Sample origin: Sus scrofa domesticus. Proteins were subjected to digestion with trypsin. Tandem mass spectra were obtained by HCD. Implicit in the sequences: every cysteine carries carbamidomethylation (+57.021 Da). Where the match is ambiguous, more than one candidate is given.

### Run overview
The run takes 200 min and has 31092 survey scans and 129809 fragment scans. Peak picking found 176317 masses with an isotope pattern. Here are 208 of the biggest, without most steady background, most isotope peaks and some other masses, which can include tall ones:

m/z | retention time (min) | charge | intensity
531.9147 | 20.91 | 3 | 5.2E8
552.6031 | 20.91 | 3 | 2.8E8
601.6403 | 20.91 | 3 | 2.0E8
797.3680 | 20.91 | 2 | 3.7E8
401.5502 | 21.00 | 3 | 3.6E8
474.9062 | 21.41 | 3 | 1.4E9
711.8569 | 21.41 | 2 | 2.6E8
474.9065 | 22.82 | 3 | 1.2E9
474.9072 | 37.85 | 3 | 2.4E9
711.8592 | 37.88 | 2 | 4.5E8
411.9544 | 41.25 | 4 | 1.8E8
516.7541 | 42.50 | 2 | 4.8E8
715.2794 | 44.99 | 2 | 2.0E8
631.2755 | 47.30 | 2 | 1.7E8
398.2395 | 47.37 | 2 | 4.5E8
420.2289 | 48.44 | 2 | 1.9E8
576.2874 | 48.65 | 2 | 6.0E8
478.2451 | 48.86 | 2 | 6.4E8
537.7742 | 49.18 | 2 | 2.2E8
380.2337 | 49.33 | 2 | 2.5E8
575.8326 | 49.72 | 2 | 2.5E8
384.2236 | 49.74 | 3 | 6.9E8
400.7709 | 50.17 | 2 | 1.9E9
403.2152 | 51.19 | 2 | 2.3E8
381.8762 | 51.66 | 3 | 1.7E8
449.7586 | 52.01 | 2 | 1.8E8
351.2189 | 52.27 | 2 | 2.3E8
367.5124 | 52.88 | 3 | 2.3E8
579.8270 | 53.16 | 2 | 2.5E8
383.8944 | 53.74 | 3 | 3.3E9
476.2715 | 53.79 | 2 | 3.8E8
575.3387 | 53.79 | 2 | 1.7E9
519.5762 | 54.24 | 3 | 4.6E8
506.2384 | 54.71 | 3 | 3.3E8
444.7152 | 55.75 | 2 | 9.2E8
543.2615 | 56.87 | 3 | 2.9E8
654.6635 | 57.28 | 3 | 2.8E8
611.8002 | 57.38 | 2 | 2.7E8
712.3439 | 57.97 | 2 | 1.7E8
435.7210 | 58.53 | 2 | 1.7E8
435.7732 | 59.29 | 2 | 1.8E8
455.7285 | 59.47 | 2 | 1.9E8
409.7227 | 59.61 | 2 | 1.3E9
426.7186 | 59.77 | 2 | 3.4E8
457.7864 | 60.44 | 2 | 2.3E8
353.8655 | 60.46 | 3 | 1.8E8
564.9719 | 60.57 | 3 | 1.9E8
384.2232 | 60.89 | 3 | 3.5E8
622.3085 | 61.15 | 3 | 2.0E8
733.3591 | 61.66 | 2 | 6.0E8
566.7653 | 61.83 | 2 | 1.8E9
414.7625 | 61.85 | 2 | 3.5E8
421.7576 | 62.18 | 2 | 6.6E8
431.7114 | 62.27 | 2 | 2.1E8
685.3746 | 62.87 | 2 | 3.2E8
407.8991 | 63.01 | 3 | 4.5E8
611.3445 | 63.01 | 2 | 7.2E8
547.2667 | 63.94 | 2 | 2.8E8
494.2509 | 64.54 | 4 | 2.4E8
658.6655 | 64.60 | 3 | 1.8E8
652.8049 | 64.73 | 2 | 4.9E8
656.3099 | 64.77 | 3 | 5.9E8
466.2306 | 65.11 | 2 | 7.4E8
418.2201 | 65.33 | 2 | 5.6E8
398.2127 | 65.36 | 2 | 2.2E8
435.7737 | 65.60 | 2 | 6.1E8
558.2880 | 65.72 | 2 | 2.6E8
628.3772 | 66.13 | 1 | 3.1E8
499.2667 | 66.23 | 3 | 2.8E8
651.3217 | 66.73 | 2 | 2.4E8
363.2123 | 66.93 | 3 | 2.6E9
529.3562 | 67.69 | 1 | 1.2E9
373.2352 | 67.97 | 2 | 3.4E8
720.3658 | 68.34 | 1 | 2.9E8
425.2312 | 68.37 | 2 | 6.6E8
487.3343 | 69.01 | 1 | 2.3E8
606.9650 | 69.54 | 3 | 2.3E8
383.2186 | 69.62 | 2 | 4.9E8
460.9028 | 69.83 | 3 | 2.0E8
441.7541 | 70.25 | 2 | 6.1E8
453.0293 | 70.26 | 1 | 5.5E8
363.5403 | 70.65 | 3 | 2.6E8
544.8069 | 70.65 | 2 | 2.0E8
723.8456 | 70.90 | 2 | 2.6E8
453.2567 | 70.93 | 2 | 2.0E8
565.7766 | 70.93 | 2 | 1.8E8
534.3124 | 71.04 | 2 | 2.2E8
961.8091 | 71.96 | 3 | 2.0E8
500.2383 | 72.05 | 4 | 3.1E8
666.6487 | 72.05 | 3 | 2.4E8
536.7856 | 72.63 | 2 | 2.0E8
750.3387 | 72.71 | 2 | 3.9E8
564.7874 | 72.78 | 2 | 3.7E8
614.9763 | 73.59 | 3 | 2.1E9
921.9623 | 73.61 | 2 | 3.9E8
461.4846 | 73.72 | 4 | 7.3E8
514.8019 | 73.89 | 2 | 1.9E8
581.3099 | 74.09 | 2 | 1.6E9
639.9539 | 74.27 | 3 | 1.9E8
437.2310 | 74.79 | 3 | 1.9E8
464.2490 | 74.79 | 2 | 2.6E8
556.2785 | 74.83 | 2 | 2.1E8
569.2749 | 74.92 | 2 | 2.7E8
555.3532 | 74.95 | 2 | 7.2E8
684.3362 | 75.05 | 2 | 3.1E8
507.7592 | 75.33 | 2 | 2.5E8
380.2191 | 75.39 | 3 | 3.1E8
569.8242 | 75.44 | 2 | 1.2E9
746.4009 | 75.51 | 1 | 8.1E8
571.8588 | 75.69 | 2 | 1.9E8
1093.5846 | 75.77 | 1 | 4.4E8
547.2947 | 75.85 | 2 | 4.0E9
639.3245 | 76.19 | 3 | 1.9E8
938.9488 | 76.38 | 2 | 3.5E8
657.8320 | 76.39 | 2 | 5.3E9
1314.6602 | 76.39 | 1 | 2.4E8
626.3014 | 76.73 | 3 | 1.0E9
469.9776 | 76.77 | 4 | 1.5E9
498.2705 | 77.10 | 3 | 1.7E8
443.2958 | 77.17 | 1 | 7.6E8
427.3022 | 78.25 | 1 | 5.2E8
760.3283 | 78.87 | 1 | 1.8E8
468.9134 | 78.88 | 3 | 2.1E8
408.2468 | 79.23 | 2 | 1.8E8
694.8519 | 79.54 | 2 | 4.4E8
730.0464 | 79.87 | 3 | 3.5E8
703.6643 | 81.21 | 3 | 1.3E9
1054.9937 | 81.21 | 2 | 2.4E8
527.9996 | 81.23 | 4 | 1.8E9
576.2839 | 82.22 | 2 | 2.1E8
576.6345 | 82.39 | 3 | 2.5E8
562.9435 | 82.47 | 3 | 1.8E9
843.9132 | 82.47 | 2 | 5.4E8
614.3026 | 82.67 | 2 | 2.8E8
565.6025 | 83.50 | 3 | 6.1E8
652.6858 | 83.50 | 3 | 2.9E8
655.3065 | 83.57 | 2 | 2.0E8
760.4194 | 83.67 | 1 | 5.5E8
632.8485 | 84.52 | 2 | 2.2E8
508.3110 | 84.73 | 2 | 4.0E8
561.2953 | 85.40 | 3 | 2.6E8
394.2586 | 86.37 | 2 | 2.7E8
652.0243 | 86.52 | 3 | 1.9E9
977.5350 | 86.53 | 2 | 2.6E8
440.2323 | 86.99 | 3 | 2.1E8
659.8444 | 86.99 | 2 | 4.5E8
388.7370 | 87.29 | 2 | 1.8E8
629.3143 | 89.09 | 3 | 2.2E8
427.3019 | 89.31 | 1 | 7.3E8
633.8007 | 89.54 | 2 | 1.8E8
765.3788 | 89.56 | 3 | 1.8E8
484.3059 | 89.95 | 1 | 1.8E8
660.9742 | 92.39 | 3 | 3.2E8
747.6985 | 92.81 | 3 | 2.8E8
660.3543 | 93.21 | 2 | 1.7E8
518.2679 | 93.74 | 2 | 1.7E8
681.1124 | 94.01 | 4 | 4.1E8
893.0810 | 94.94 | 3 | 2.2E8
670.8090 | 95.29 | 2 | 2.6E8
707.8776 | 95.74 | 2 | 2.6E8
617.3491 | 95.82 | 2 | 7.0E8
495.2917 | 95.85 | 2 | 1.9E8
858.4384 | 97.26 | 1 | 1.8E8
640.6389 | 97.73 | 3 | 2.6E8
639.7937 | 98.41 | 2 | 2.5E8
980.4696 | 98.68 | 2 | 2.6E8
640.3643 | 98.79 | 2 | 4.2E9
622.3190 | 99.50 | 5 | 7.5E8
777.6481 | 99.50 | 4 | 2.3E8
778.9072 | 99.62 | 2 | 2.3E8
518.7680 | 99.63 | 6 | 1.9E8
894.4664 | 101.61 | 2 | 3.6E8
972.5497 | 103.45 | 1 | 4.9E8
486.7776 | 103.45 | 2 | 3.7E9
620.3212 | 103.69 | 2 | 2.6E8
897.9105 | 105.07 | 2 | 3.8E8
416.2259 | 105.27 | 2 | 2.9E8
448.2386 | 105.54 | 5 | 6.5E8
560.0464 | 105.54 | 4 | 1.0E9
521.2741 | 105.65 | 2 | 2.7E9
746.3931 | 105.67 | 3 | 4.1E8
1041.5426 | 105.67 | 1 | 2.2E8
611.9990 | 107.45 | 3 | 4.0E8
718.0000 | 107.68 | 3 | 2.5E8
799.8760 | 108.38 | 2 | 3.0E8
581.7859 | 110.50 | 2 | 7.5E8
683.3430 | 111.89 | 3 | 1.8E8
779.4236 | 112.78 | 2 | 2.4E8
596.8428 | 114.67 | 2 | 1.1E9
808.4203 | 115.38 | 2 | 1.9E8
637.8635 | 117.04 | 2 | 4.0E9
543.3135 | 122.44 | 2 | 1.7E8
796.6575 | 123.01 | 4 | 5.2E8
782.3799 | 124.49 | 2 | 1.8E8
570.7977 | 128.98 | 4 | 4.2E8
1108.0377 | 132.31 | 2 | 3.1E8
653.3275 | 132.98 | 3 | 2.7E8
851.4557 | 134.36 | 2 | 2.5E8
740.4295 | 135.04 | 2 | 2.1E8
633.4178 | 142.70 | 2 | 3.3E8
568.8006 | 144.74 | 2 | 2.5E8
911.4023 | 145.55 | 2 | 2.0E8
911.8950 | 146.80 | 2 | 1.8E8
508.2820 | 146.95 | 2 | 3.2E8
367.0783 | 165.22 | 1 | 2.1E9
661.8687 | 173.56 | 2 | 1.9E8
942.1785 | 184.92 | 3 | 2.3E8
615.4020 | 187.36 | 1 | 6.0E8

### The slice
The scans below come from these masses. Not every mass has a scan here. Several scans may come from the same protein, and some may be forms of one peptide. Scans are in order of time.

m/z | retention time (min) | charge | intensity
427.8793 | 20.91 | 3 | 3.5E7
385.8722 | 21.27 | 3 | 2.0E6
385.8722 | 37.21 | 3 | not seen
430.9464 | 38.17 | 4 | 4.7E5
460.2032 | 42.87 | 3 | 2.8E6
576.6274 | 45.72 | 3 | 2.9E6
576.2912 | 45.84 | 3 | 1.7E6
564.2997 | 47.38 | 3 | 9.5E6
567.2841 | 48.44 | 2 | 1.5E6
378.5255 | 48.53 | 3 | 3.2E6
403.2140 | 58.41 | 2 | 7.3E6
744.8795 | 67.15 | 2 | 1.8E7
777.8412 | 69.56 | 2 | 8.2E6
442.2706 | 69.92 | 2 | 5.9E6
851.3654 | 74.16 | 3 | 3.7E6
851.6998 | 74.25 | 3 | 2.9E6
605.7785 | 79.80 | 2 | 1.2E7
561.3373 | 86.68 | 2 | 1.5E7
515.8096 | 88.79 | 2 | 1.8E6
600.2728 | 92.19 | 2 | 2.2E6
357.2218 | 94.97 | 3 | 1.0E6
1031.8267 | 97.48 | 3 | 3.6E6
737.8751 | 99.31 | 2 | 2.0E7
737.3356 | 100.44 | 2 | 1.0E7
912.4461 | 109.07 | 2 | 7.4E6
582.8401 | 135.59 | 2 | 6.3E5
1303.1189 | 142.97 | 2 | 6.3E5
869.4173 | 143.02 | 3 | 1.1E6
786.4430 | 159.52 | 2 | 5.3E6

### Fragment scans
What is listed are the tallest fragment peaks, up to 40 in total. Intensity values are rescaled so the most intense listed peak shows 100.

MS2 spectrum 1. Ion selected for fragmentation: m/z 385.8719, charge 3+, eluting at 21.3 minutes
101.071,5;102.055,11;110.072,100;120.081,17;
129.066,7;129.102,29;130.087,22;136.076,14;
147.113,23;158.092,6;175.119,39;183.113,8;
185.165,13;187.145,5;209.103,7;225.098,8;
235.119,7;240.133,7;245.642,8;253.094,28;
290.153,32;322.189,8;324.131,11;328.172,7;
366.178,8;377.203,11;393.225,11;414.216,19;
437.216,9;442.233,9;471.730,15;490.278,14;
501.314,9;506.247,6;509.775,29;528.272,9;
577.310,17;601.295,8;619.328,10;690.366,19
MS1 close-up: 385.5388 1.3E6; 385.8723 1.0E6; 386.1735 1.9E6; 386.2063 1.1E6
Proposed sequence: HGRLDSPAFR, secure, 99%
Protein: Basal cell adhesion molecule (BCAM, I3L9I6)
Matched peaks:
101.071,5 ?;102.055,11 ?;110.072,100 immonium H;120.081,17 immonium F;
129.066,7 ?;129.102,29 ?;130.087,22 ?;136.076,14 ?;
147.113,23 ?;158.092,6 y1-NH3;175.119,39 y1;183.113,8 ?;
185.165,13 ?;187.145,5 ?;209.103,7 ?;225.098,8 ?;
235.119,7 ?;240.133,7 ?;245.642,8 y4++;253.094,28 ?;
290.153,32 b5++;322.189,8 y2;324.131,11 ?;328.172,7 ?;
366.178,8 ?;377.203,11 ?;393.225,11 y3;414.216,19 ?;
437.216,9 ?;442.233,9 ?;471.730,15 ?;490.278,14 y4;
501.314,9 ?;506.247,6 ?;509.775,29 y9++;528.272,9 ?;
577.310,17 y5;601.295,8 ?;619.328,10 ?;690.366,19 ?

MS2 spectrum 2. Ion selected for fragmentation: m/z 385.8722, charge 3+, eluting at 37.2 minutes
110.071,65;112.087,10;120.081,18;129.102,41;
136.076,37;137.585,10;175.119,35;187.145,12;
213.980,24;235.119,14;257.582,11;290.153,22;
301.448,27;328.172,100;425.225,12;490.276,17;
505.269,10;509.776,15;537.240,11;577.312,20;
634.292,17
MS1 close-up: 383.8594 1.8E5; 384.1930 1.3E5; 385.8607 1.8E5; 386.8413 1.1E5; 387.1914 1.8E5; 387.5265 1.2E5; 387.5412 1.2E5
Same precursor as scan 1, but 16 min later. Recurring here: that scan's b5++, y1, y4, y5 and y9++.
Proposed sequence: HGRLDSPAFR, probable, 90%
Protein: Basal cell adhesion molecule (BCAM, I3L9I6)
Matched peaks:
110.071,65 immonium H;112.087,10 immonium R-NH3;120.081,18 immonium F;129.102,41 ?;
136.076,37 ?;137.585,10 ?;175.119,35 y1;187.145,12 ?;
213.980,24 ?;235.119,14 ?;257.582,11 ?;290.153,22 b5++;
301.448,27 ?;328.172,100 ?;425.225,12 ?;490.276,17 y4;
505.269,10 ?;509.776,15 y9++;537.240,11 ?;577.312,20 y5;
634.292,17 ?

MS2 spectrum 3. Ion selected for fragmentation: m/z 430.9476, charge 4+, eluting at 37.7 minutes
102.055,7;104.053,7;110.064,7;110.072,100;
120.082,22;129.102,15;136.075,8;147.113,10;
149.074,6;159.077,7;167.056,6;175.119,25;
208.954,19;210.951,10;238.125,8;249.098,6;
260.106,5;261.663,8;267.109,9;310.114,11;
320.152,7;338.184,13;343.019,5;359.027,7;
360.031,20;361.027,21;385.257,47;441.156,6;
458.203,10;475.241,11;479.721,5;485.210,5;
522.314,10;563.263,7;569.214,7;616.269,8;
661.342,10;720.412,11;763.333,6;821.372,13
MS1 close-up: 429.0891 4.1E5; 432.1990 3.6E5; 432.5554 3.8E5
Proposed sequence: ADRDASFHCSVHYR, probable, 90%
Protein: Basal cell adhesion molecule (BCAM, I3L9I6)
Matched peaks:
102.055,7 ?;104.053,7 ?;110.064,7 ?;110.072,100 immonium H;
120.082,22 immonium F;129.102,15 ?;136.075,8 immonium Y;147.113,10 ?;
149.074,6 ?;159.077,7 a2;167.056,6 ?;175.119,25 y1;
208.954,19 ?;210.951,10 ?;238.125,8 y3++;249.098,6 ?;
260.106,5 ?;261.663,8 ?;267.109,9 ?;310.114,11 ?;
320.152,7 y7+++;338.184,13 y2;343.019,5 ?;359.027,7 ?;
360.031,20 ?;361.027,21 ?;385.257,47 ?;441.156,6 ?;
458.203,10 b4;475.241,11 y3;479.721,5 y7++;485.210,5 ?;
522.314,10 ?;563.263,7 ?;569.214,7 ?;616.269,8 b6;
661.342,10 y5;720.412,11 ?;763.333,6 b7;821.372,13 y6

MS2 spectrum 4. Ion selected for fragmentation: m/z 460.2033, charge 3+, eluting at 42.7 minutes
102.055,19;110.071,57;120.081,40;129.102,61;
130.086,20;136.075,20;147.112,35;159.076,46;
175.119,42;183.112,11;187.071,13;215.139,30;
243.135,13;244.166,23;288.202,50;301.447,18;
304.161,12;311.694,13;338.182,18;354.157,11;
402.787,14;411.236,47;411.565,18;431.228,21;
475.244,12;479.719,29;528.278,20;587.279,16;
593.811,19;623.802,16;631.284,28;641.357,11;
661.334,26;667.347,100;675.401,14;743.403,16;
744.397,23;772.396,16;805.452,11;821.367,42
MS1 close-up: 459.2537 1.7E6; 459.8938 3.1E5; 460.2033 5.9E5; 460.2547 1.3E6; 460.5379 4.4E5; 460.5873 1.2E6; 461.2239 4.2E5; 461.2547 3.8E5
Compared with scan 3, this peptide measures about 342.17 Da lighter. Recurring here: scan 3's y1, y2, y3, y5, y6 and y7++.
Proposed sequence: DASFHCSVHYR, secure, 99%
Protein: Basal cell adhesion molecule (BCAM, I3L9I6)
Matched peaks:
102.055,19 ?;110.071,57 immonium H;120.081,40 immonium F;129.102,61 ?;
130.086,20 ?;136.075,20 immonium Y;147.112,35 ?;159.076,46 a2;
175.119,42 y1;183.112,11 ?;187.071,13 b2;215.139,30 ?;
243.135,13 ?;244.166,23 ?;288.202,50 ?;301.447,18 ?;
304.161,12 ?;311.694,13 ?;338.182,18 y2;354.157,11 ?;
402.787,14 ?;411.236,47 ?;411.565,18 ?;431.228,21 ?;
475.244,12 y3;479.719,29 y7++;528.278,20 ?;587.279,16 ?;
593.811,19 ?;623.802,16 ?;631.284,28 ?;641.357,11 ?;
661.334,26 y5;667.347,100 ?;675.401,14 ?;743.403,16 ?;
744.397,23 ?;772.396,16 ?;805.452,11 ?;821.367,42 y6

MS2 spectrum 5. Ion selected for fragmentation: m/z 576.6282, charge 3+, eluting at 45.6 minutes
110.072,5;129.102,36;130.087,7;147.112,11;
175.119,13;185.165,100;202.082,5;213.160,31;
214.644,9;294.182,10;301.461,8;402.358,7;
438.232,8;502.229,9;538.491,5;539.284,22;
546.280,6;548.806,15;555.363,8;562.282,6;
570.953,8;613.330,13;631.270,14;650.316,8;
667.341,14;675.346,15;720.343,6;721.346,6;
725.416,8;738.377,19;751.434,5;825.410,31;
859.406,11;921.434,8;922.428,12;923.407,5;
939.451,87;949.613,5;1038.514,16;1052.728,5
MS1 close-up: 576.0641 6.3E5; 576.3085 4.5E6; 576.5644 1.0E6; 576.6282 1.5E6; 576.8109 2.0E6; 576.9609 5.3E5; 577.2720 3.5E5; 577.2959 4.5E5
Proposed sequence: TREDEPACGRPLGIR via the M+1 peak, probable, 90%
Protein: Adipocyte plasma membrane-associated protein (APMAP, A0A287A6K7)
Matched peaks:
110.072,5 ?;129.102,36 ?;130.087,7 ?;147.112,11 ?;
175.119,13 y1;185.165,100 ?;202.082,5 ?;213.160,31 ?;
214.644,9 ?;294.182,10 ?;301.461,8 ?;402.358,7 ?;
438.232,8 ?;502.229,9 b4;538.491,5 ?;539.284,22 ?;
546.280,6 ?;548.806,15 y10++;555.363,8 y5;562.282,6 ?;
570.953,8 ?;613.330,13 y11++;631.270,14 b5;650.316,8 ?;
667.341,14 ?;675.346,15 ?;720.343,6 b13++;721.346,6 ?;
725.416,8 ?;738.377,19 ?;751.434,5 ?;825.410,31 ?;
859.406,11 ?;921.434,8 ?;922.428,12 ?;923.407,5 ?;
939.451,87 ?;949.613,5 ?;1038.514,16 ?;1052.728,5 ?

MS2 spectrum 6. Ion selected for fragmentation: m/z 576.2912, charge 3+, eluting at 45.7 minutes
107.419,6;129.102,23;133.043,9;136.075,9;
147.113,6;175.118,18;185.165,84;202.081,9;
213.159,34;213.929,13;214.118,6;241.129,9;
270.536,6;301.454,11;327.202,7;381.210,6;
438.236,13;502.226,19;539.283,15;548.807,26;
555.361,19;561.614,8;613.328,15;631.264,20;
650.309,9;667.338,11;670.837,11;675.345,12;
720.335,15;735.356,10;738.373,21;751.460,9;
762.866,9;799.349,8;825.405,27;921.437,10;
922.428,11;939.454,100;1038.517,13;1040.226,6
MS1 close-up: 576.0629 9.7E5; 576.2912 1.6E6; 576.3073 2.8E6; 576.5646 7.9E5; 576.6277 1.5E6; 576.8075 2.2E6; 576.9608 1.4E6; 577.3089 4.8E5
Proposed sequence: TREDEPACGRPLGIR, secure, 99%
Protein: Adipocyte plasma membrane-associated protein (APMAP, A0A287A6K7)
Matched peaks:
107.419,6 ?;129.102,23 ?;133.043,9 immonium C(cam);136.075,9 ?;
147.113,6 ?;175.118,18 y1;185.165,84 ?;202.081,9 ?;
213.159,34 ?;213.929,13 ?;214.118,6 ?;241.129,9 b2-NH3;
270.536,6 ?;301.454,11 ?;327.202,7 ?;381.210,6 ?;
438.236,13 ?;502.226,19 b4;539.283,15 ?;548.807,26 y10++;
555.361,19 y5;561.614,8 ?;613.328,15 y11++;631.264,20 b5;
650.309,9 ?;667.338,11 ?;670.837,11 y12++;675.345,12 ?;
720.335,15 b13++;735.356,10 y13++;738.373,21 ?;751.460,9 y7-NH3;
762.866,9 ?;799.349,8 b7;825.405,27 ?;921.437,10 ?;
922.428,11 ?;939.454,100 ?;1038.517,13 ?;1040.226,6 ?

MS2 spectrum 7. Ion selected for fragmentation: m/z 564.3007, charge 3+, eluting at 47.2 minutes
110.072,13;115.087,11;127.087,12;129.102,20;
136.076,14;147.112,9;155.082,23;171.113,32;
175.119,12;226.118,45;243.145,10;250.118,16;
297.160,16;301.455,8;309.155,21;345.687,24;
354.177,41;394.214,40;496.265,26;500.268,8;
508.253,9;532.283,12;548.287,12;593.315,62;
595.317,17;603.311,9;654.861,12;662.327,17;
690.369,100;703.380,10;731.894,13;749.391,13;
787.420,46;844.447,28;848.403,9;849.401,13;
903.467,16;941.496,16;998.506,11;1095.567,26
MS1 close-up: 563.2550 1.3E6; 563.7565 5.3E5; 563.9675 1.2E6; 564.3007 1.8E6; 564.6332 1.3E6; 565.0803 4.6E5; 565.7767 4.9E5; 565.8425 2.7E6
Proposed sequence: unidentified

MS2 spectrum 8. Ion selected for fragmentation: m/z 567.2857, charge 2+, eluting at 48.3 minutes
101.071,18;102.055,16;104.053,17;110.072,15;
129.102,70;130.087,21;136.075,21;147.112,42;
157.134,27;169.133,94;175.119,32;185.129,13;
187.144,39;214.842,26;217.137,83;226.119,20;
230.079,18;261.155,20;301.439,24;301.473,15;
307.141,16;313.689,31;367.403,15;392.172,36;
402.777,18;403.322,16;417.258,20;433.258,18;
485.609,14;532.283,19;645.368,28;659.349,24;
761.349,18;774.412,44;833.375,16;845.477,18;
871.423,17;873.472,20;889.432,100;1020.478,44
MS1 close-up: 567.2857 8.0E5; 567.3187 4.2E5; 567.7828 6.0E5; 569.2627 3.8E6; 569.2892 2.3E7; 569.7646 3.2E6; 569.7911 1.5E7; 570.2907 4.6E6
Proposed sequence: LMDELDRNK, secure, 99%
Protein: a variant or close relative of Protein S100-A6 (S100A6, Q2EN75)
Matched peaks:
101.071,18 ?;102.055,16 immonium E;104.053,17 immonium M;110.072,15 ?;
129.102,70 y1-H2O;130.087,21 y1-NH3;136.075,21 ?;147.112,42 y1;
157.134,27 ?;169.133,94 ?;175.119,32 ?;185.129,13 ?;
187.144,39 ?;214.842,26 ?;217.137,83 a2;226.119,20 ?;
230.079,18 ?;261.155,20 y2;301.439,24 ?;301.473,15 ?;
307.141,16 ?;313.689,31 ?;367.403,15 ?;392.172,36 ?;
402.777,18 ?;403.322,16 ?;417.258,20 y3;433.258,18 ?;
485.609,14 ?;532.283,19 y4;645.368,28 y5;659.349,24 ?;
761.349,18 ?;774.412,44 y6;833.375,16 ?;845.477,18 ?;
871.423,17 y7-H2O;873.472,20 ?;889.432,100 y7;1020.478,44 y8

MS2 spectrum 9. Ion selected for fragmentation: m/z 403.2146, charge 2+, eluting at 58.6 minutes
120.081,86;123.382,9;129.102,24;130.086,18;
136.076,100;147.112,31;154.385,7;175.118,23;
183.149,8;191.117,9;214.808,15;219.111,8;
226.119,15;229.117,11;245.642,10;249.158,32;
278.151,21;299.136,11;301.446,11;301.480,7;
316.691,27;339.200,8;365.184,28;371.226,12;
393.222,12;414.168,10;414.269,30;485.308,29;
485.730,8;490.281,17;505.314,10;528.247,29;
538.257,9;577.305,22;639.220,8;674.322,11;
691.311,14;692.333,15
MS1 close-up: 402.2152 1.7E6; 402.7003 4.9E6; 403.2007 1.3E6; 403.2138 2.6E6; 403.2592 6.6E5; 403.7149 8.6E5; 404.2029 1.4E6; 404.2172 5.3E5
Against scan 1, this peptide measures about 350.18 Da lighter. The peaks in common include that scan's y1, y3, y4++ and y5.
Proposed sequence: LDSPAFR, secure, 99%
Protein: Basal cell adhesion molecule (BCAM, I3L9I6)
Matched peaks:
120.081,86 immonium F;123.382,9 ?;129.102,24 ?;130.086,18 ?;
136.076,100 ?;147.112,31 ?;154.385,7 ?;175.118,23 y1;
183.149,8 ?;191.117,9 ?;214.808,15 ?;219.111,8 ?;
226.119,15 ?;229.117,11 b2;245.642,10 y4++;249.158,32 ?;
278.151,21 ?;299.136,11 ?;301.446,11 ?;301.480,7 ?;
316.691,27 ?;339.200,8 ?;365.184,28 ?;371.226,12 ?;
393.222,12 y3;414.168,10 ?;414.269,30 ?;485.308,29 ?;
485.730,8 ?;490.281,17 ?;505.314,10 ?;528.247,29 ?;
538.257,9 ?;577.305,22 y5;639.220,8 ?;674.322,11 y6-H2O;
691.311,14 ?;692.333,15 y6

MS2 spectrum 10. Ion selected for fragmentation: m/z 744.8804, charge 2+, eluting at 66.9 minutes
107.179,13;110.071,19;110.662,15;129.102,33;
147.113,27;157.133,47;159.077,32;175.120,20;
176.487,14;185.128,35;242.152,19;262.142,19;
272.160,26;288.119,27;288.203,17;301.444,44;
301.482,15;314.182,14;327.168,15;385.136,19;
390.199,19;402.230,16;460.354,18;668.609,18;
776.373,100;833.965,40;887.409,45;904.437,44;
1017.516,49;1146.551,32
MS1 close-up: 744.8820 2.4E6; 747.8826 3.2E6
Proposed sequence: LASAELQGSELQDK, secure, 99%
Protein: Basal cell adhesion molecule (BCAM, I3L9I6)
Matched peaks:
107.179,13 ?;110.071,19 ?;110.662,15 ?;129.102,33 y1-H2O;
147.113,27 y1;157.133,47 a2;159.077,32 internal AS;175.120,20 ?;
176.487,14 ?;185.128,35 b2;242.152,19 internal LQ;262.142,19 y2;
272.160,26 b3;288.119,27 internal SAE;288.203,17 ?;301.444,44 ?;
301.482,15 ?;314.182,14 ?;327.168,15 ?;385.136,19 ?;
390.199,19 y3;402.230,16 ?;460.354,18 ?;668.609,18 ?;
776.373,100 y7;833.965,40 ?;887.409,45 y8-NH3;904.437,44 y8;
1017.516,49 y9;1146.551,32 y10

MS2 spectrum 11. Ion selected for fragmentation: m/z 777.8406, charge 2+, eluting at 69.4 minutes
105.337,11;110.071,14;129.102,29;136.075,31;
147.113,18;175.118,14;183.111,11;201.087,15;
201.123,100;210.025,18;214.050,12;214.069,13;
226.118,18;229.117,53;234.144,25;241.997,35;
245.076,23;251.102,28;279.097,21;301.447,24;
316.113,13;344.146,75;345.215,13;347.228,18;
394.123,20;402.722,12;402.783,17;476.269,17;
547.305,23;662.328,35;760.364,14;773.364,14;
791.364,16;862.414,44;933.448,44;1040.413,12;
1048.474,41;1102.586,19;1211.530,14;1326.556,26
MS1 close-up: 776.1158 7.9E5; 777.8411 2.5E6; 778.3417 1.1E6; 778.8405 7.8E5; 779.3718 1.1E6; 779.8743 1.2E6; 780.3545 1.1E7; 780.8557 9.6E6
Proposed sequence: VEDYDAAEDAELSK, secure, 99%
Protein: Basal cell adhesion molecule (BCAM, I3L9I6)
Matched peaks:
105.337,11 ?;110.071,14 ?;129.102,29 y1-H2O;136.075,31 immonium Y;
147.113,18 y1;175.118,14 ?;183.111,11 ?;201.087,15 internal AE;
201.123,100 a2;210.025,18 ?;214.050,12 ?;214.069,13 ?;
226.118,18 ?;229.117,53 b2;234.144,25 y2;241.997,35 ?;
245.076,23 internal ED;251.102,28 internal DY-CO;279.097,21 internal DY;301.447,24 ?;
316.113,13 internal AED;344.146,75 b3;345.215,13 ?;347.228,18 y3;
394.123,20 internal DYD;402.722,12 ?;402.783,17 ?;476.269,17 y4;
547.305,23 y5;662.328,35 y6;760.364,14 ?;773.364,14 y7-H2O;
791.364,16 y7;862.414,44 y8;933.448,44 y9;1040.413,12 ?;
1048.474,41 y10;1102.586,19 ?;1211.530,14 y11;1326.556,26 y12

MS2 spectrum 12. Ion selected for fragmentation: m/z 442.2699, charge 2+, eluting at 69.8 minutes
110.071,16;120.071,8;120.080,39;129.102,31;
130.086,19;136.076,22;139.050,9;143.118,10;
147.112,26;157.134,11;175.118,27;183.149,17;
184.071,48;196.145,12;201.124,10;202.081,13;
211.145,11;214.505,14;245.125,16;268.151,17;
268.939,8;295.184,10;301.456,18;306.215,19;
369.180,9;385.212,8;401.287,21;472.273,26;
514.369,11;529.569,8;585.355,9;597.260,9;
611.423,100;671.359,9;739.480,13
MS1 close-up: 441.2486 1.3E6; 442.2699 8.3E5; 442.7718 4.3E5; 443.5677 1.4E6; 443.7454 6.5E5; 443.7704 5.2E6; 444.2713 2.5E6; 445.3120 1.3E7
Proposed sequence: GSGAPILLR, secure, 99%
Protein: Persulfide dioxygenase ETHE1, mitochondrial (A0A480KNE9)
Matched peaks:
110.071,16 ?;120.071,8 ?;120.080,39 ?;129.102,31 ?;
130.086,19 ?;136.076,22 ?;139.050,9 ?;143.118,10 ?;
147.112,26 ?;157.134,11 ?;175.118,27 y1;183.149,17 ?;
184.071,48 b3-H2O;196.145,12 ?;201.124,10 ?;202.081,13 b3;
211.145,11 ?;214.505,14 ?;245.125,16 ?;268.151,17 ?;
268.939,8 ?;295.184,10 ?;301.456,18 ?;306.215,19 y5++;
369.180,9 ?;385.212,8 ?;401.287,21 y3;472.273,26 ?;
514.369,11 y4;529.569,8 ?;585.355,9 ?;597.260,9 ?;
611.423,100 y5;671.359,9 ?;739.480,13 y7

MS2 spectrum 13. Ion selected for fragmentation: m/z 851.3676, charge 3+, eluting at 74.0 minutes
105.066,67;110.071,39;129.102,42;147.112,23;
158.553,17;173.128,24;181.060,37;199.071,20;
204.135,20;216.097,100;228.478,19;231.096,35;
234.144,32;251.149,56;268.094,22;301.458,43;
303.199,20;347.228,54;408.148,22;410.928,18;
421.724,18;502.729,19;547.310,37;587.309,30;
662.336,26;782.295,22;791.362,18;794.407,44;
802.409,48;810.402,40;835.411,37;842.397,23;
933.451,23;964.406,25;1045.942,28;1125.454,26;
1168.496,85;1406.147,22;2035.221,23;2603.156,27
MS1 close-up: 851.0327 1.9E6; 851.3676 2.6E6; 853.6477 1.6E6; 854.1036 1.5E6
Proposed sequence: SQSGTYGCRVEDYDAAEDAELSK via the M+1 peak, probable, 90%
Protein: Basal cell adhesion molecule (BCAM, I3L9I6)
Matched peaks:
105.066,67 ?;110.071,39 ?;129.102,42 y1-H2O;147.112,23 y1;
158.553,17 ?;173.128,24 ?;181.060,37 ?;199.071,20 b2-NH3;
204.135,20 ?;216.097,100 b2;228.478,19 ?;231.096,35 ?;
234.144,32 y2;251.149,56 ?;268.094,22 ?;301.458,43 ?;
303.199,20 ?;347.228,54 y3;408.148,22 ?;410.928,18 ?;
421.724,18 ?;502.729,19 ?;547.310,37 y5;587.309,30 ?;
662.336,26 y6;782.295,22 ?;791.362,18 ?;794.407,44 ?;
802.409,48 ?;810.402,40 ?;835.411,37 ?;842.397,23 ?;
933.451,23 y9;964.406,25 y17++;1045.942,28 y18++;1125.454,26 ?;
1168.496,85 y21++;1406.147,22 ?;2035.221,23 ?;2603.156,27 ?

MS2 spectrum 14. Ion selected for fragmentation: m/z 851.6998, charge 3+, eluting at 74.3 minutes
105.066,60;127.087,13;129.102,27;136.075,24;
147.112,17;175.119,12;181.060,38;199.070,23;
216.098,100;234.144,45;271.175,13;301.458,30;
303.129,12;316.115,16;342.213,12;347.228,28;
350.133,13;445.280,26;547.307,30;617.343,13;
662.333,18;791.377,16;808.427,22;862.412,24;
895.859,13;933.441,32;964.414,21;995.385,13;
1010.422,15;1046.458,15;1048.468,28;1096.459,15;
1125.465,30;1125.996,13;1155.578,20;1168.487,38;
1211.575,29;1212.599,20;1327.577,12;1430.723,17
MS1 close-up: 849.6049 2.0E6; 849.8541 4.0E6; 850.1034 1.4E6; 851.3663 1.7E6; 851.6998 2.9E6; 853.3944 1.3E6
Proposed sequence: SQSGTYGCRVEDYDAAEDAELSK via the M+2 peak, secure, 99%
Protein: Basal cell adhesion molecule (BCAM, I3L9I6)
Matched peaks:
105.066,60 ?;127.087,13 ?;129.102,27 y1-H2O;136.075,24 immonium Y;
147.112,17 y1;175.119,12 ?;181.060,38 ?;199.070,23 b2-NH3;
216.098,100 b2;234.144,45 y2;271.175,13 ?;301.458,30 ?;
303.129,12 b3;316.115,16 internal AED;342.213,12 ?;347.228,28 y3;
350.133,13 internal YDA;445.280,26 ?;547.307,30 y5;617.343,13 ?;
662.333,18 y6;791.377,16 y7;808.427,22 ?;862.412,24 y8;
895.859,13 ?;933.441,32 y9;964.414,21 y17++;995.385,13 ?;
1010.422,15 ?;1046.458,15 ?;1048.468,28 y10;1096.459,15 y19++;
1125.465,30 ?;1125.996,13 ?;1155.578,20 ?;1168.487,38 y21++;
1211.575,29 ?;1212.599,20 ?;1327.577,12 ?;1430.723,17 ?

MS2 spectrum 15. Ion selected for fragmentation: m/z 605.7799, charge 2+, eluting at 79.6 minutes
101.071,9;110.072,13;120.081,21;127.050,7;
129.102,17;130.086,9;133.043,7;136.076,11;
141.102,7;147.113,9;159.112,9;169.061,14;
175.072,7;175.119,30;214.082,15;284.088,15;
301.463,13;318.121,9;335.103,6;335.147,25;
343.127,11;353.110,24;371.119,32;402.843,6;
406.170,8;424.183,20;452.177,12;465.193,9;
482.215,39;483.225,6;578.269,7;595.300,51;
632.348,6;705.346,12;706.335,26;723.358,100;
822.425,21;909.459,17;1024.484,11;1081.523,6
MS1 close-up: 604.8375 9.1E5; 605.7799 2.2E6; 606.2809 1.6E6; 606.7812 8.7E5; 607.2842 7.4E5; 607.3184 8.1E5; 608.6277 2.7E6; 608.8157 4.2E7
Proposed sequence: EGDSVQLFCR, secure, 99%
Protein: Basal cell adhesion molecule (BCAM, I3L9I6)
Matched peaks:
101.071,9 immonium Q;110.072,13 ?;120.081,21 immonium F;127.050,7 ?;
129.102,17 ?;130.086,9 ?;133.043,7 immonium C(cam);136.076,11 ?;
141.102,7 ?;147.113,9 ?;159.112,9 ?;169.061,14 b2-H2O;
175.072,7 ?;175.119,30 y1;214.082,15 ?;284.088,15 b3-H2O;
301.463,13 ?;318.121,9 y2-NH3;335.103,6 ?;335.147,25 y2;
343.127,11 ?;353.110,24 ?;371.119,32 b4-H2O;402.843,6 ?;
406.170,8 ?;424.183,20 ?;452.177,12 ?;465.193,9 y3-NH3;
482.215,39 y3;483.225,6 ?;578.269,7 y4-NH3;595.300,51 y4;
632.348,6 ?;705.346,12 ?;706.335,26 y5-NH3;723.358,100 y5;
822.425,21 y6;909.459,17 y7;1024.484,11 y8;1081.523,6 ?

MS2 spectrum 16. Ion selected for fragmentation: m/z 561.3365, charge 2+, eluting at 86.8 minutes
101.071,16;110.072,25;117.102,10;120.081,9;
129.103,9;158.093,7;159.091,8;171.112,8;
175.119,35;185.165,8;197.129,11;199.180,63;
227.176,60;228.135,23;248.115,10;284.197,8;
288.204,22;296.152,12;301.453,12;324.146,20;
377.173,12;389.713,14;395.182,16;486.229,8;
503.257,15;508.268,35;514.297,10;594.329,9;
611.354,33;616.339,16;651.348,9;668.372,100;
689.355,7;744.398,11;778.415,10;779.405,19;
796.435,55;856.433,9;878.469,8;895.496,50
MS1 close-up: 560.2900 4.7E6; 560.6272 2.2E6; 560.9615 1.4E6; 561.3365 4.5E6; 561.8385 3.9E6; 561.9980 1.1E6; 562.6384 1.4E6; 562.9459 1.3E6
Proposed sequence: LLVQGPPELR, secure, 99%
Protein: Basal cell adhesion molecule (BCAM, I3L9I6)
Matched peaks:
101.071,16 immonium Q;110.072,25 ?;117.102,10 ?;120.081,9 ?;
129.103,9 ?;158.093,7 y1-NH3;159.091,8 ?;171.112,8 ?;
175.119,35 y1;185.165,8 ?;197.129,11 ?;199.180,63 a2;
227.176,60 b2;228.135,23 internal VQ;248.115,10 ?;284.197,8 ?;
288.204,22 y2;296.152,12 ?;301.453,12 ?;324.146,20 ?;
377.173,12 ?;389.713,14 y7-H2O++;395.182,16 ?;486.229,8 ?;
503.257,15 ?;508.268,35 ?;514.297,10 y4;594.329,9 y5-NH3;
611.354,33 y5;616.339,16 ?;651.348,9 y6-NH3;668.372,100 y6;
689.355,7 ?;744.398,11 ?;778.415,10 y7-H2O;779.405,19 y7-NH3;
796.435,55 y7;856.433,9 ?;878.469,8 y8-NH3;895.496,50 y8

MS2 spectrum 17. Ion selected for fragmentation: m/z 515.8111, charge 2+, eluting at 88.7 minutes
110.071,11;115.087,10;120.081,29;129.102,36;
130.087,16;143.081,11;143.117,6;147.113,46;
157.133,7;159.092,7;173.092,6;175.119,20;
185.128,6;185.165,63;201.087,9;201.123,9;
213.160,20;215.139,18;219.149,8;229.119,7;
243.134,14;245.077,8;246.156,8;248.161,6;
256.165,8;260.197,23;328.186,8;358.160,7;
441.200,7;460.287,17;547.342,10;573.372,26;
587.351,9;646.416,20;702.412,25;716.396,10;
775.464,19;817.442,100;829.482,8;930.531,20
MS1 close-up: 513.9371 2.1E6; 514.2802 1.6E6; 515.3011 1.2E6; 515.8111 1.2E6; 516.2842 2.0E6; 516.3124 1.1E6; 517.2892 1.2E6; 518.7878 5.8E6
Proposed sequence: AALEVSSIIK, secure, 99%
Protein: ADP-ribosylation factor GTPase-activating protein 3 (A0A8D1ZB02)
Matched peaks:
110.071,11 ?;115.087,10 a2;120.081,29 ?;129.102,36 y1-H2O;
130.087,16 y1-NH3;143.081,11 b2;143.117,6 ?;147.113,46 y1;
157.133,7 ?;159.092,7 ?;173.092,6 ?;175.119,20 ?;
185.128,6 ?;185.165,63 ?;201.087,9 ?;201.123,9 ?;
213.160,20 ?;215.139,18 ?;219.149,8 ?;229.119,7 ?;
243.134,14 ?;245.077,8 ?;246.156,8 ?;248.161,6 ?;
256.165,8 b3;260.197,23 y2;328.186,8 ?;358.160,7 ?;
441.200,7 ?;460.287,17 ?;547.342,10 y5;573.372,26 ?;
587.351,9 ?;646.416,20 y6;702.412,25 ?;716.396,10 ?;
775.464,19 y7;817.442,100 ?;829.482,8 ?;930.531,20 ?
Probably co-isolated: VLDELTLAR, charge 2, m/z 515.30; its peaks: y1 175.119, b2 213.160, y2 246.156, b3 328.186, y4 460.287, y5 573.372, y6 702.412, y7 817.442, y8 930.531

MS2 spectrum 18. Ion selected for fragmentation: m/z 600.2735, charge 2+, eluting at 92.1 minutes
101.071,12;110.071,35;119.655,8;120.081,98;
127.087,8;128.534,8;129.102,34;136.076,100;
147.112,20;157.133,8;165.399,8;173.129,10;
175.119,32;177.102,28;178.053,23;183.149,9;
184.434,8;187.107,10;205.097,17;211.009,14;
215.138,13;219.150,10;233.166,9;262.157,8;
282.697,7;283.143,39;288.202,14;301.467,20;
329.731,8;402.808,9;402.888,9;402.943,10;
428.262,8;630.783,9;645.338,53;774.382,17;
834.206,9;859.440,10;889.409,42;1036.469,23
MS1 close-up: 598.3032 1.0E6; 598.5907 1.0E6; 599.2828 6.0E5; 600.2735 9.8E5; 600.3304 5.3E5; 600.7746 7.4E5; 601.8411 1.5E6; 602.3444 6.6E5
Proposed sequence: YFDEPMELR, secure, 99%
Protein: ADP-ribosylation factor GTPase-activating protein 3 (A0A8D1ZB02)
Matched peaks:
101.071,12 ?;110.071,35 ?;119.655,8 ?;120.081,98 immonium F;
127.087,8 ?;128.534,8 ?;129.102,34 ?;136.076,100 immonium Y;
147.112,20 ?;157.133,8 ?;165.399,8 ?;173.129,10 ?;
175.119,32 y1;177.102,28 ?;178.053,23 ?;183.149,9 ?;
184.434,8 ?;187.107,10 ?;205.097,17 ?;211.009,14 ?;
215.138,13 ?;219.150,10 ?;233.166,9 ?;262.157,8 ?;
282.697,7 ?;283.143,39 a2;288.202,14 y2;301.467,20 ?;
329.731,8 ?;402.808,9 ?;402.888,9 ?;402.943,10 ?;
428.262,8 ?;630.783,9 ?;645.338,53 y5;774.382,17 y6;
834.206,9 ?;859.440,10 ?;889.409,42 y7;1036.469,23 y8

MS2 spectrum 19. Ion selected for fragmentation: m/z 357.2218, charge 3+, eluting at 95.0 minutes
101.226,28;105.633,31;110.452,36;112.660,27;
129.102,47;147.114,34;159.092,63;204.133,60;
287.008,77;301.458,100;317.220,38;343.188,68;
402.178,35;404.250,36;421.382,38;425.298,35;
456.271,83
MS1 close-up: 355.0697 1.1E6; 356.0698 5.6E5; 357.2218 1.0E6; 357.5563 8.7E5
Proposed sequence: WRIPISLGK, secure, 99%
Protein: Transmembrane protein 87A (TMEM87A, A0A8D0WR04)
Matched peaks:
101.226,28 ?;105.633,31 ?;110.452,36 ?;112.660,27 ?;
129.102,47 y1-H2O;147.114,34 y1;159.092,63 immonium W;204.133,60 y2;
287.008,77 ?;301.458,100 ?;317.220,38 y3;343.188,68 b2;
402.178,35 ?;404.250,36 y4;421.382,38 ?;425.298,35 ?;
456.271,83 b3

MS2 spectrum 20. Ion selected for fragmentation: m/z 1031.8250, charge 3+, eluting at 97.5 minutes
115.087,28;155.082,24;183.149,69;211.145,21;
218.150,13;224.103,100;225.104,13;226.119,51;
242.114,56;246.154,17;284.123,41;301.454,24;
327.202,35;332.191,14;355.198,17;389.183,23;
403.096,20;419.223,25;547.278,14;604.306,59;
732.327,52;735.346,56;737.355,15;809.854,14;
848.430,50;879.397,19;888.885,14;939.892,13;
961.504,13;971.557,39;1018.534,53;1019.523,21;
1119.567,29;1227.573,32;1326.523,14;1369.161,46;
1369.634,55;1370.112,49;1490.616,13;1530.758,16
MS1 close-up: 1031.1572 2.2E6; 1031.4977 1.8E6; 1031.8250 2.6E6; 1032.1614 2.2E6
Proposed sequence: GSPLPGEPELSHSGSEGPEQTGLLMGGASGGAK via the M+2 peak, probable, 90%
Protein: Basal cell adhesion molecule (BCAM, I3L9I6)
Matched peaks:
115.087,28 ?;155.082,24 internal PG;183.149,69 internal PL-CO;211.145,21 internal PL;
218.150,13 y2;224.103,100 b3-H2O;225.104,13 b3-H2O isotope;226.119,51 ?;
242.114,56 b3;246.154,17 ?;284.123,41 internal PGE;301.454,24 ?;
327.202,35 a4;332.191,14 y4;355.198,17 b4;389.183,23 ?;
403.096,20 ?;419.223,25 y5;547.278,14 y7;604.306,59 y8;
732.327,52 ?;735.346,56 y9;737.355,15 ?;809.854,14 ?;
848.430,50 y10;879.397,19 ?;888.885,14 ?;939.892,13 ?;
961.504,13 y11;971.557,39 ?;1018.534,53 y12;1019.523,21 ?;
1119.567,29 y13;1227.573,32 y26++;1326.523,14 ?;1369.161,46 y29++;
1369.634,55 ?;1370.112,49 ?;1490.616,13 ?;1530.758,16 y17

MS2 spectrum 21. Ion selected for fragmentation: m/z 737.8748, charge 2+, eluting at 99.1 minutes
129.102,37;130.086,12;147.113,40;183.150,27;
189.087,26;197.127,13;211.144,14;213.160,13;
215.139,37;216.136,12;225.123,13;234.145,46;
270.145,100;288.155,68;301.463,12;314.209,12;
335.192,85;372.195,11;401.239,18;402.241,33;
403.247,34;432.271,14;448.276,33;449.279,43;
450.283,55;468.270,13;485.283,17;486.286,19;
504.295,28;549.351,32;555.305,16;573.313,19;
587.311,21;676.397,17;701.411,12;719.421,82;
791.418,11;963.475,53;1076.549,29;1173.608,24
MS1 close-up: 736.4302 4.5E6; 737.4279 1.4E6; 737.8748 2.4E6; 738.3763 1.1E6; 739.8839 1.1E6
Proposed sequence: DSVPLGDDSTLSLR, probable, 90%
Protein: Basal cell adhesion molecule (BCAM, I3L9I6)
Matched peaks:
129.102,37 ?;130.086,12 ?;147.113,40 ?;183.150,27 ?;
189.087,26 ?;197.127,13 ?;211.144,14 ?;213.160,13 ?;
215.139,37 ?;216.136,12 ?;225.123,13 ?;234.145,46 ?;
270.145,100 ?;288.155,68 ?;301.463,12 ?;314.209,12 ?;
335.192,85 ?;372.195,11 ?;401.239,18 ?;402.241,33 ?;
403.247,34 ?;432.271,14 ?;448.276,33 ?;449.279,43 ?;
450.283,55 ?;468.270,13 ?;485.283,17 ?;486.286,19 ?;
504.295,28 ?;549.351,32 ?;555.305,16 ?;573.313,19 ?;
587.311,21 y11++;676.397,17 y6;701.411,12 ?;719.421,82 ?;
791.418,11 y7;963.475,53 y9;1076.549,29 y10;1173.608,24 y11

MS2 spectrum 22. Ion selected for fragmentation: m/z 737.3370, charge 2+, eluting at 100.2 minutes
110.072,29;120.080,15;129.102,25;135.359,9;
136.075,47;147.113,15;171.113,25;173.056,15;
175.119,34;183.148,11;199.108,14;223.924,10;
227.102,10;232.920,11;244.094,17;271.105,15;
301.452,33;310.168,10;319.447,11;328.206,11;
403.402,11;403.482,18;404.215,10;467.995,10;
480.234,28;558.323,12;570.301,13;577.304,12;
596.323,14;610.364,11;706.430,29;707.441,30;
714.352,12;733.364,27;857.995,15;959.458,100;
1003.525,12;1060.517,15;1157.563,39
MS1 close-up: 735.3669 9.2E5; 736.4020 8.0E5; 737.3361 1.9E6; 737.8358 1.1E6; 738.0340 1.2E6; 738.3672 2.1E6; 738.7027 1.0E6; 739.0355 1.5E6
Proposed sequence: GDGSPTPEYTFFR, secure, 99%
Protein: Basal cell adhesion molecule (BCAM, I3L9I6)
Matched peaks:
110.072,29 ?;120.080,15 immonium F;129.102,25 ?;135.359,9 ?;
136.075,47 immonium Y;147.113,15 ?;171.113,25 internal PT-CO;173.056,15 b2;
175.119,34 y1;183.148,11 ?;199.108,14 internal PT;223.924,10 ?;
227.102,10 internal PE;232.920,11 ?;244.094,17 ?;271.105,15 ?;
301.452,33 ?;310.168,10 ?;319.447,11 ?;328.206,11 ?;
403.402,11 ?;403.482,18 ?;404.215,10 ?;467.995,10 ?;
480.234,28 y7++;558.323,12 ?;570.301,13 y4;577.304,12 ?;
596.323,14 ?;610.364,11 ?;706.430,29 ?;707.441,30 ?;
714.352,12 ?;733.364,27 y5;857.995,15 ?;959.458,100 y7;
1003.525,12 ?;1060.517,15 y8;1157.563,39 y9

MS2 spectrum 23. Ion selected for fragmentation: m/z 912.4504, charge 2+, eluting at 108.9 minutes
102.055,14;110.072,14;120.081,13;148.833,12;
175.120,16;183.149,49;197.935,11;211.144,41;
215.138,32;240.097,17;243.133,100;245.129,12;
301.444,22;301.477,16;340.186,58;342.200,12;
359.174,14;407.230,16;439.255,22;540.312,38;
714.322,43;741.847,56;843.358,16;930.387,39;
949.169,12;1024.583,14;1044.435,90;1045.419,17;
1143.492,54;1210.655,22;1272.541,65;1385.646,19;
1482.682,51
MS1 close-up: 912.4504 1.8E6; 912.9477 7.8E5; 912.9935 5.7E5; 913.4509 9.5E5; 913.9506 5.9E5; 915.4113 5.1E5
Proposed sequence: LEVPLEVNSEGYMTSR, probable, 90%
Protein: Basal cell adhesion molecule (BCAM, I3L9I6)
Matched peaks:
102.055,14 immonium E;110.072,14 ?;120.081,13 ?;148.833,12 ?;
175.120,16 y1;183.149,49 internal PL-CO;197.935,11 ?;211.144,41 internal PL;
215.138,32 a2;240.097,17 ?;243.133,100 b2;245.129,12 y2-NH3;
301.444,22 ?;301.477,16 ?;340.186,58 internal PLE;342.200,12 b3;
359.174,14 ?;407.230,16 ?;439.255,22 b4;540.312,38 ?;
714.322,43 y6;741.847,56 y13++;843.358,16 y7;930.387,39 y8;
949.169,12 ?;1024.583,14 ?;1044.435,90 y9;1045.419,17 ?;
1143.492,54 y10;1210.655,22 ?;1272.541,65 y11;1385.646,19 y12;
1482.682,51 y13

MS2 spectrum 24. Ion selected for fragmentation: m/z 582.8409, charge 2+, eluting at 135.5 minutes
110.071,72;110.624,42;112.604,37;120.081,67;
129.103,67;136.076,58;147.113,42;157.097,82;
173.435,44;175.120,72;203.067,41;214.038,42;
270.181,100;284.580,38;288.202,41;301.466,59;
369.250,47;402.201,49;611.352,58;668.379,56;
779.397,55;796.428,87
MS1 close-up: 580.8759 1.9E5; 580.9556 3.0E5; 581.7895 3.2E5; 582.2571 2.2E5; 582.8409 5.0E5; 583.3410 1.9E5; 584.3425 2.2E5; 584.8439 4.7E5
Relative to scan 16, the neutral mass is about 43.01 Da heavier. Recurring here: scan 16's y1, y2, y5, y6 and y7. Moved by the same mass: that scan's b2 to 270.181.
Proposed sequence: [Carbamyl]-LLVQGPPELR, probable, 90%
Protein: Basal cell adhesion molecule (BCAM, I3L9I6)
Matched peaks:
110.071,72 ?;110.624,42 ?;112.604,37 ?;120.081,67 ?;
129.103,67 a1;136.076,58 ?;147.113,42 ?;157.097,82 b1;
173.435,44 ?;175.120,72 y1;203.067,41 ?;214.038,42 ?;
270.181,100 b2;284.580,38 ?;288.202,41 y2;301.466,59 ?;
369.250,47 b3;402.201,49 ?;611.352,58 y5;668.379,56 y6;
779.397,55 y7-NH3;796.428,87 y7

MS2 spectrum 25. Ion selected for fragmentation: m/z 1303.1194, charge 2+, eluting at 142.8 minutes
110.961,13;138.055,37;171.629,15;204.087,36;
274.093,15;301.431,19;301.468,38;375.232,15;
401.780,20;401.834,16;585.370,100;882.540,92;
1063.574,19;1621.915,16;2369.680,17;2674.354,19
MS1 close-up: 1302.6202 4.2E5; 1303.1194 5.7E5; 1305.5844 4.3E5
Proposed sequence: SITFDSAGTYTCEASMPTVPLLSR via the M+1 peak, uncertain, 60%
Protein: Basal cell adhesion molecule (BCAM, I3L9I6), if the peptide is right
Matched peaks:
110.961,13 ?;138.055,37 ?;171.629,15 ?;204.087,36 ?;
274.093,15 ?;301.431,19 ?;301.468,38 ?;375.232,15 y3;
401.780,20 ?;401.834,16 ?;585.370,100 y5;882.540,92 y8;
1063.574,19 ?;1621.915,16 ?;2369.680,17 ?;2674.354,19 ?

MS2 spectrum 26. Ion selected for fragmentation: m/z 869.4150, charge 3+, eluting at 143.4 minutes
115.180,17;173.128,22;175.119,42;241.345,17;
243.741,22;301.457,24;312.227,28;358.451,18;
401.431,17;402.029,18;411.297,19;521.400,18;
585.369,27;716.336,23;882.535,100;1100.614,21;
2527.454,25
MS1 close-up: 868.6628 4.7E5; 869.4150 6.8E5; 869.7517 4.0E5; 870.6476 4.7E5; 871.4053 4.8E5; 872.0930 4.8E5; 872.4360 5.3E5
Proposed sequence: SITFDSAGTYTCEASMPTVPLLSR via the M+2 peak, uncertain, 60%
Protein: Basal cell adhesion molecule (BCAM, I3L9I6), if the peptide is right
Matched peaks:
115.180,17 ?;173.128,22 a2;175.119,42 y1;241.345,17 ?;
243.741,22 ?;301.457,24 ?;312.227,28 ?;358.451,18 ?;
401.431,17 ?;402.029,18 ?;411.297,19 ?;521.400,18 ?;
585.369,27 y5;716.336,23 ?;882.535,100 y8;1100.614,21 y10;
2527.454,25 ?

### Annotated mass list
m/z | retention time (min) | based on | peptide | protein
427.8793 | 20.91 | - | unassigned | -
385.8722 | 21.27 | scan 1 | HGRLDSPAFR | BCAM
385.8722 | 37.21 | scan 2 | HGRLDSPAFR | BCAM
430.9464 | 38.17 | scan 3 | ADRDASFHCSVHYR | BCAM
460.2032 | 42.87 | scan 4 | DASFHCSVHYR | BCAM
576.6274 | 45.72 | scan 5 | TREDEPACGRPLGIR via the M+1 peak | APMAP
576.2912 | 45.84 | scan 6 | TREDEPACGRPLGIR | APMAP
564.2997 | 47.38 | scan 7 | unassigned | -
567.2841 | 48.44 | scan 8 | LMDELDRNK | a variant or close relative of S100A6
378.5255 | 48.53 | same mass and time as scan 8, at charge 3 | LMDELDRNK | a variant or close relative of S100A6
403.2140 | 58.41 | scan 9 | LDSPAFR | BCAM
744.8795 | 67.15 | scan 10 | LASAELQGSELQDK | BCAM
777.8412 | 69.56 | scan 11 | VEDYDAAEDAELSK | BCAM
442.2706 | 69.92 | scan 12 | GSGAPILLR | Persulfide dioxygenase ETHE1, mitochondrial (A0A480KNE9)
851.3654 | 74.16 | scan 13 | SQSGTYGCRVEDYDAAEDAELSK via the M+1 peak | BCAM
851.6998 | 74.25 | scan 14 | SQSGTYGCRVEDYDAAEDAELSK via the M+2 peak | BCAM
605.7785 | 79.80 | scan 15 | EGDSVQLFCR | BCAM
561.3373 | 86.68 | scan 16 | LLVQGPPELR | BCAM
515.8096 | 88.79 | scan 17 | AALEVSSIIK | ADP-ribosylation factor GTPase-activating protein 3 (A0A8D1ZB02)
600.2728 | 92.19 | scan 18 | YFDEPMELR | ADP-ribosylation factor GTPase-activating protein 3 (A0A8D1ZB02)
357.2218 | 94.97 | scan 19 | WRIPISLGK | TMEM87A
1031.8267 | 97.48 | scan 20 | GSPLPGEPELSHSGSEGPEQTGLLMGGASGGAK via the M+2 peak | BCAM
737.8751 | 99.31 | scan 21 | DSVPLGDDSTLSLR | BCAM
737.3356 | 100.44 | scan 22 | GDGSPTPEYTFFR | BCAM
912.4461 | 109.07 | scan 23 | LEVPLEVNSEGYMTSR | BCAM
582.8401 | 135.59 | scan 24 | [Carbamyl]-LLVQGPPELR | BCAM
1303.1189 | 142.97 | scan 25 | SITFDSAGTYTCEASMPTVPLLSR via the M+1 peak (uncertain) | BCAM, if the peptide is right
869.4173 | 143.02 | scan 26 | SITFDSAGTYTCEASMPTVPLLSR via the M+2 peak (uncertain) | BCAM, if the peptide is right
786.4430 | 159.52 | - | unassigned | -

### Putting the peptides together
- Scans 1, 2, 3, 4, 9, 10, 11, 13, 14, 15, 16, 20, 21, 22, 23 and 24: 13 peptides of Basal cell adhesion molecule (BCAM, I3L9I6). These scans cover residues 80-93, 194-209, 231-244, 250-259, 285-307, 332-354, 401-414, 444-453 and 587-619 of its 773 residues. Scans 25 and 26 may belong here too.
- Scans 17 and 18: 2 peptides of ADP-ribosylation factor GTPase-activating protein 3 (A0A8D1ZB02). These scans cover residues 206-215 and 357-365 of its 643 residues.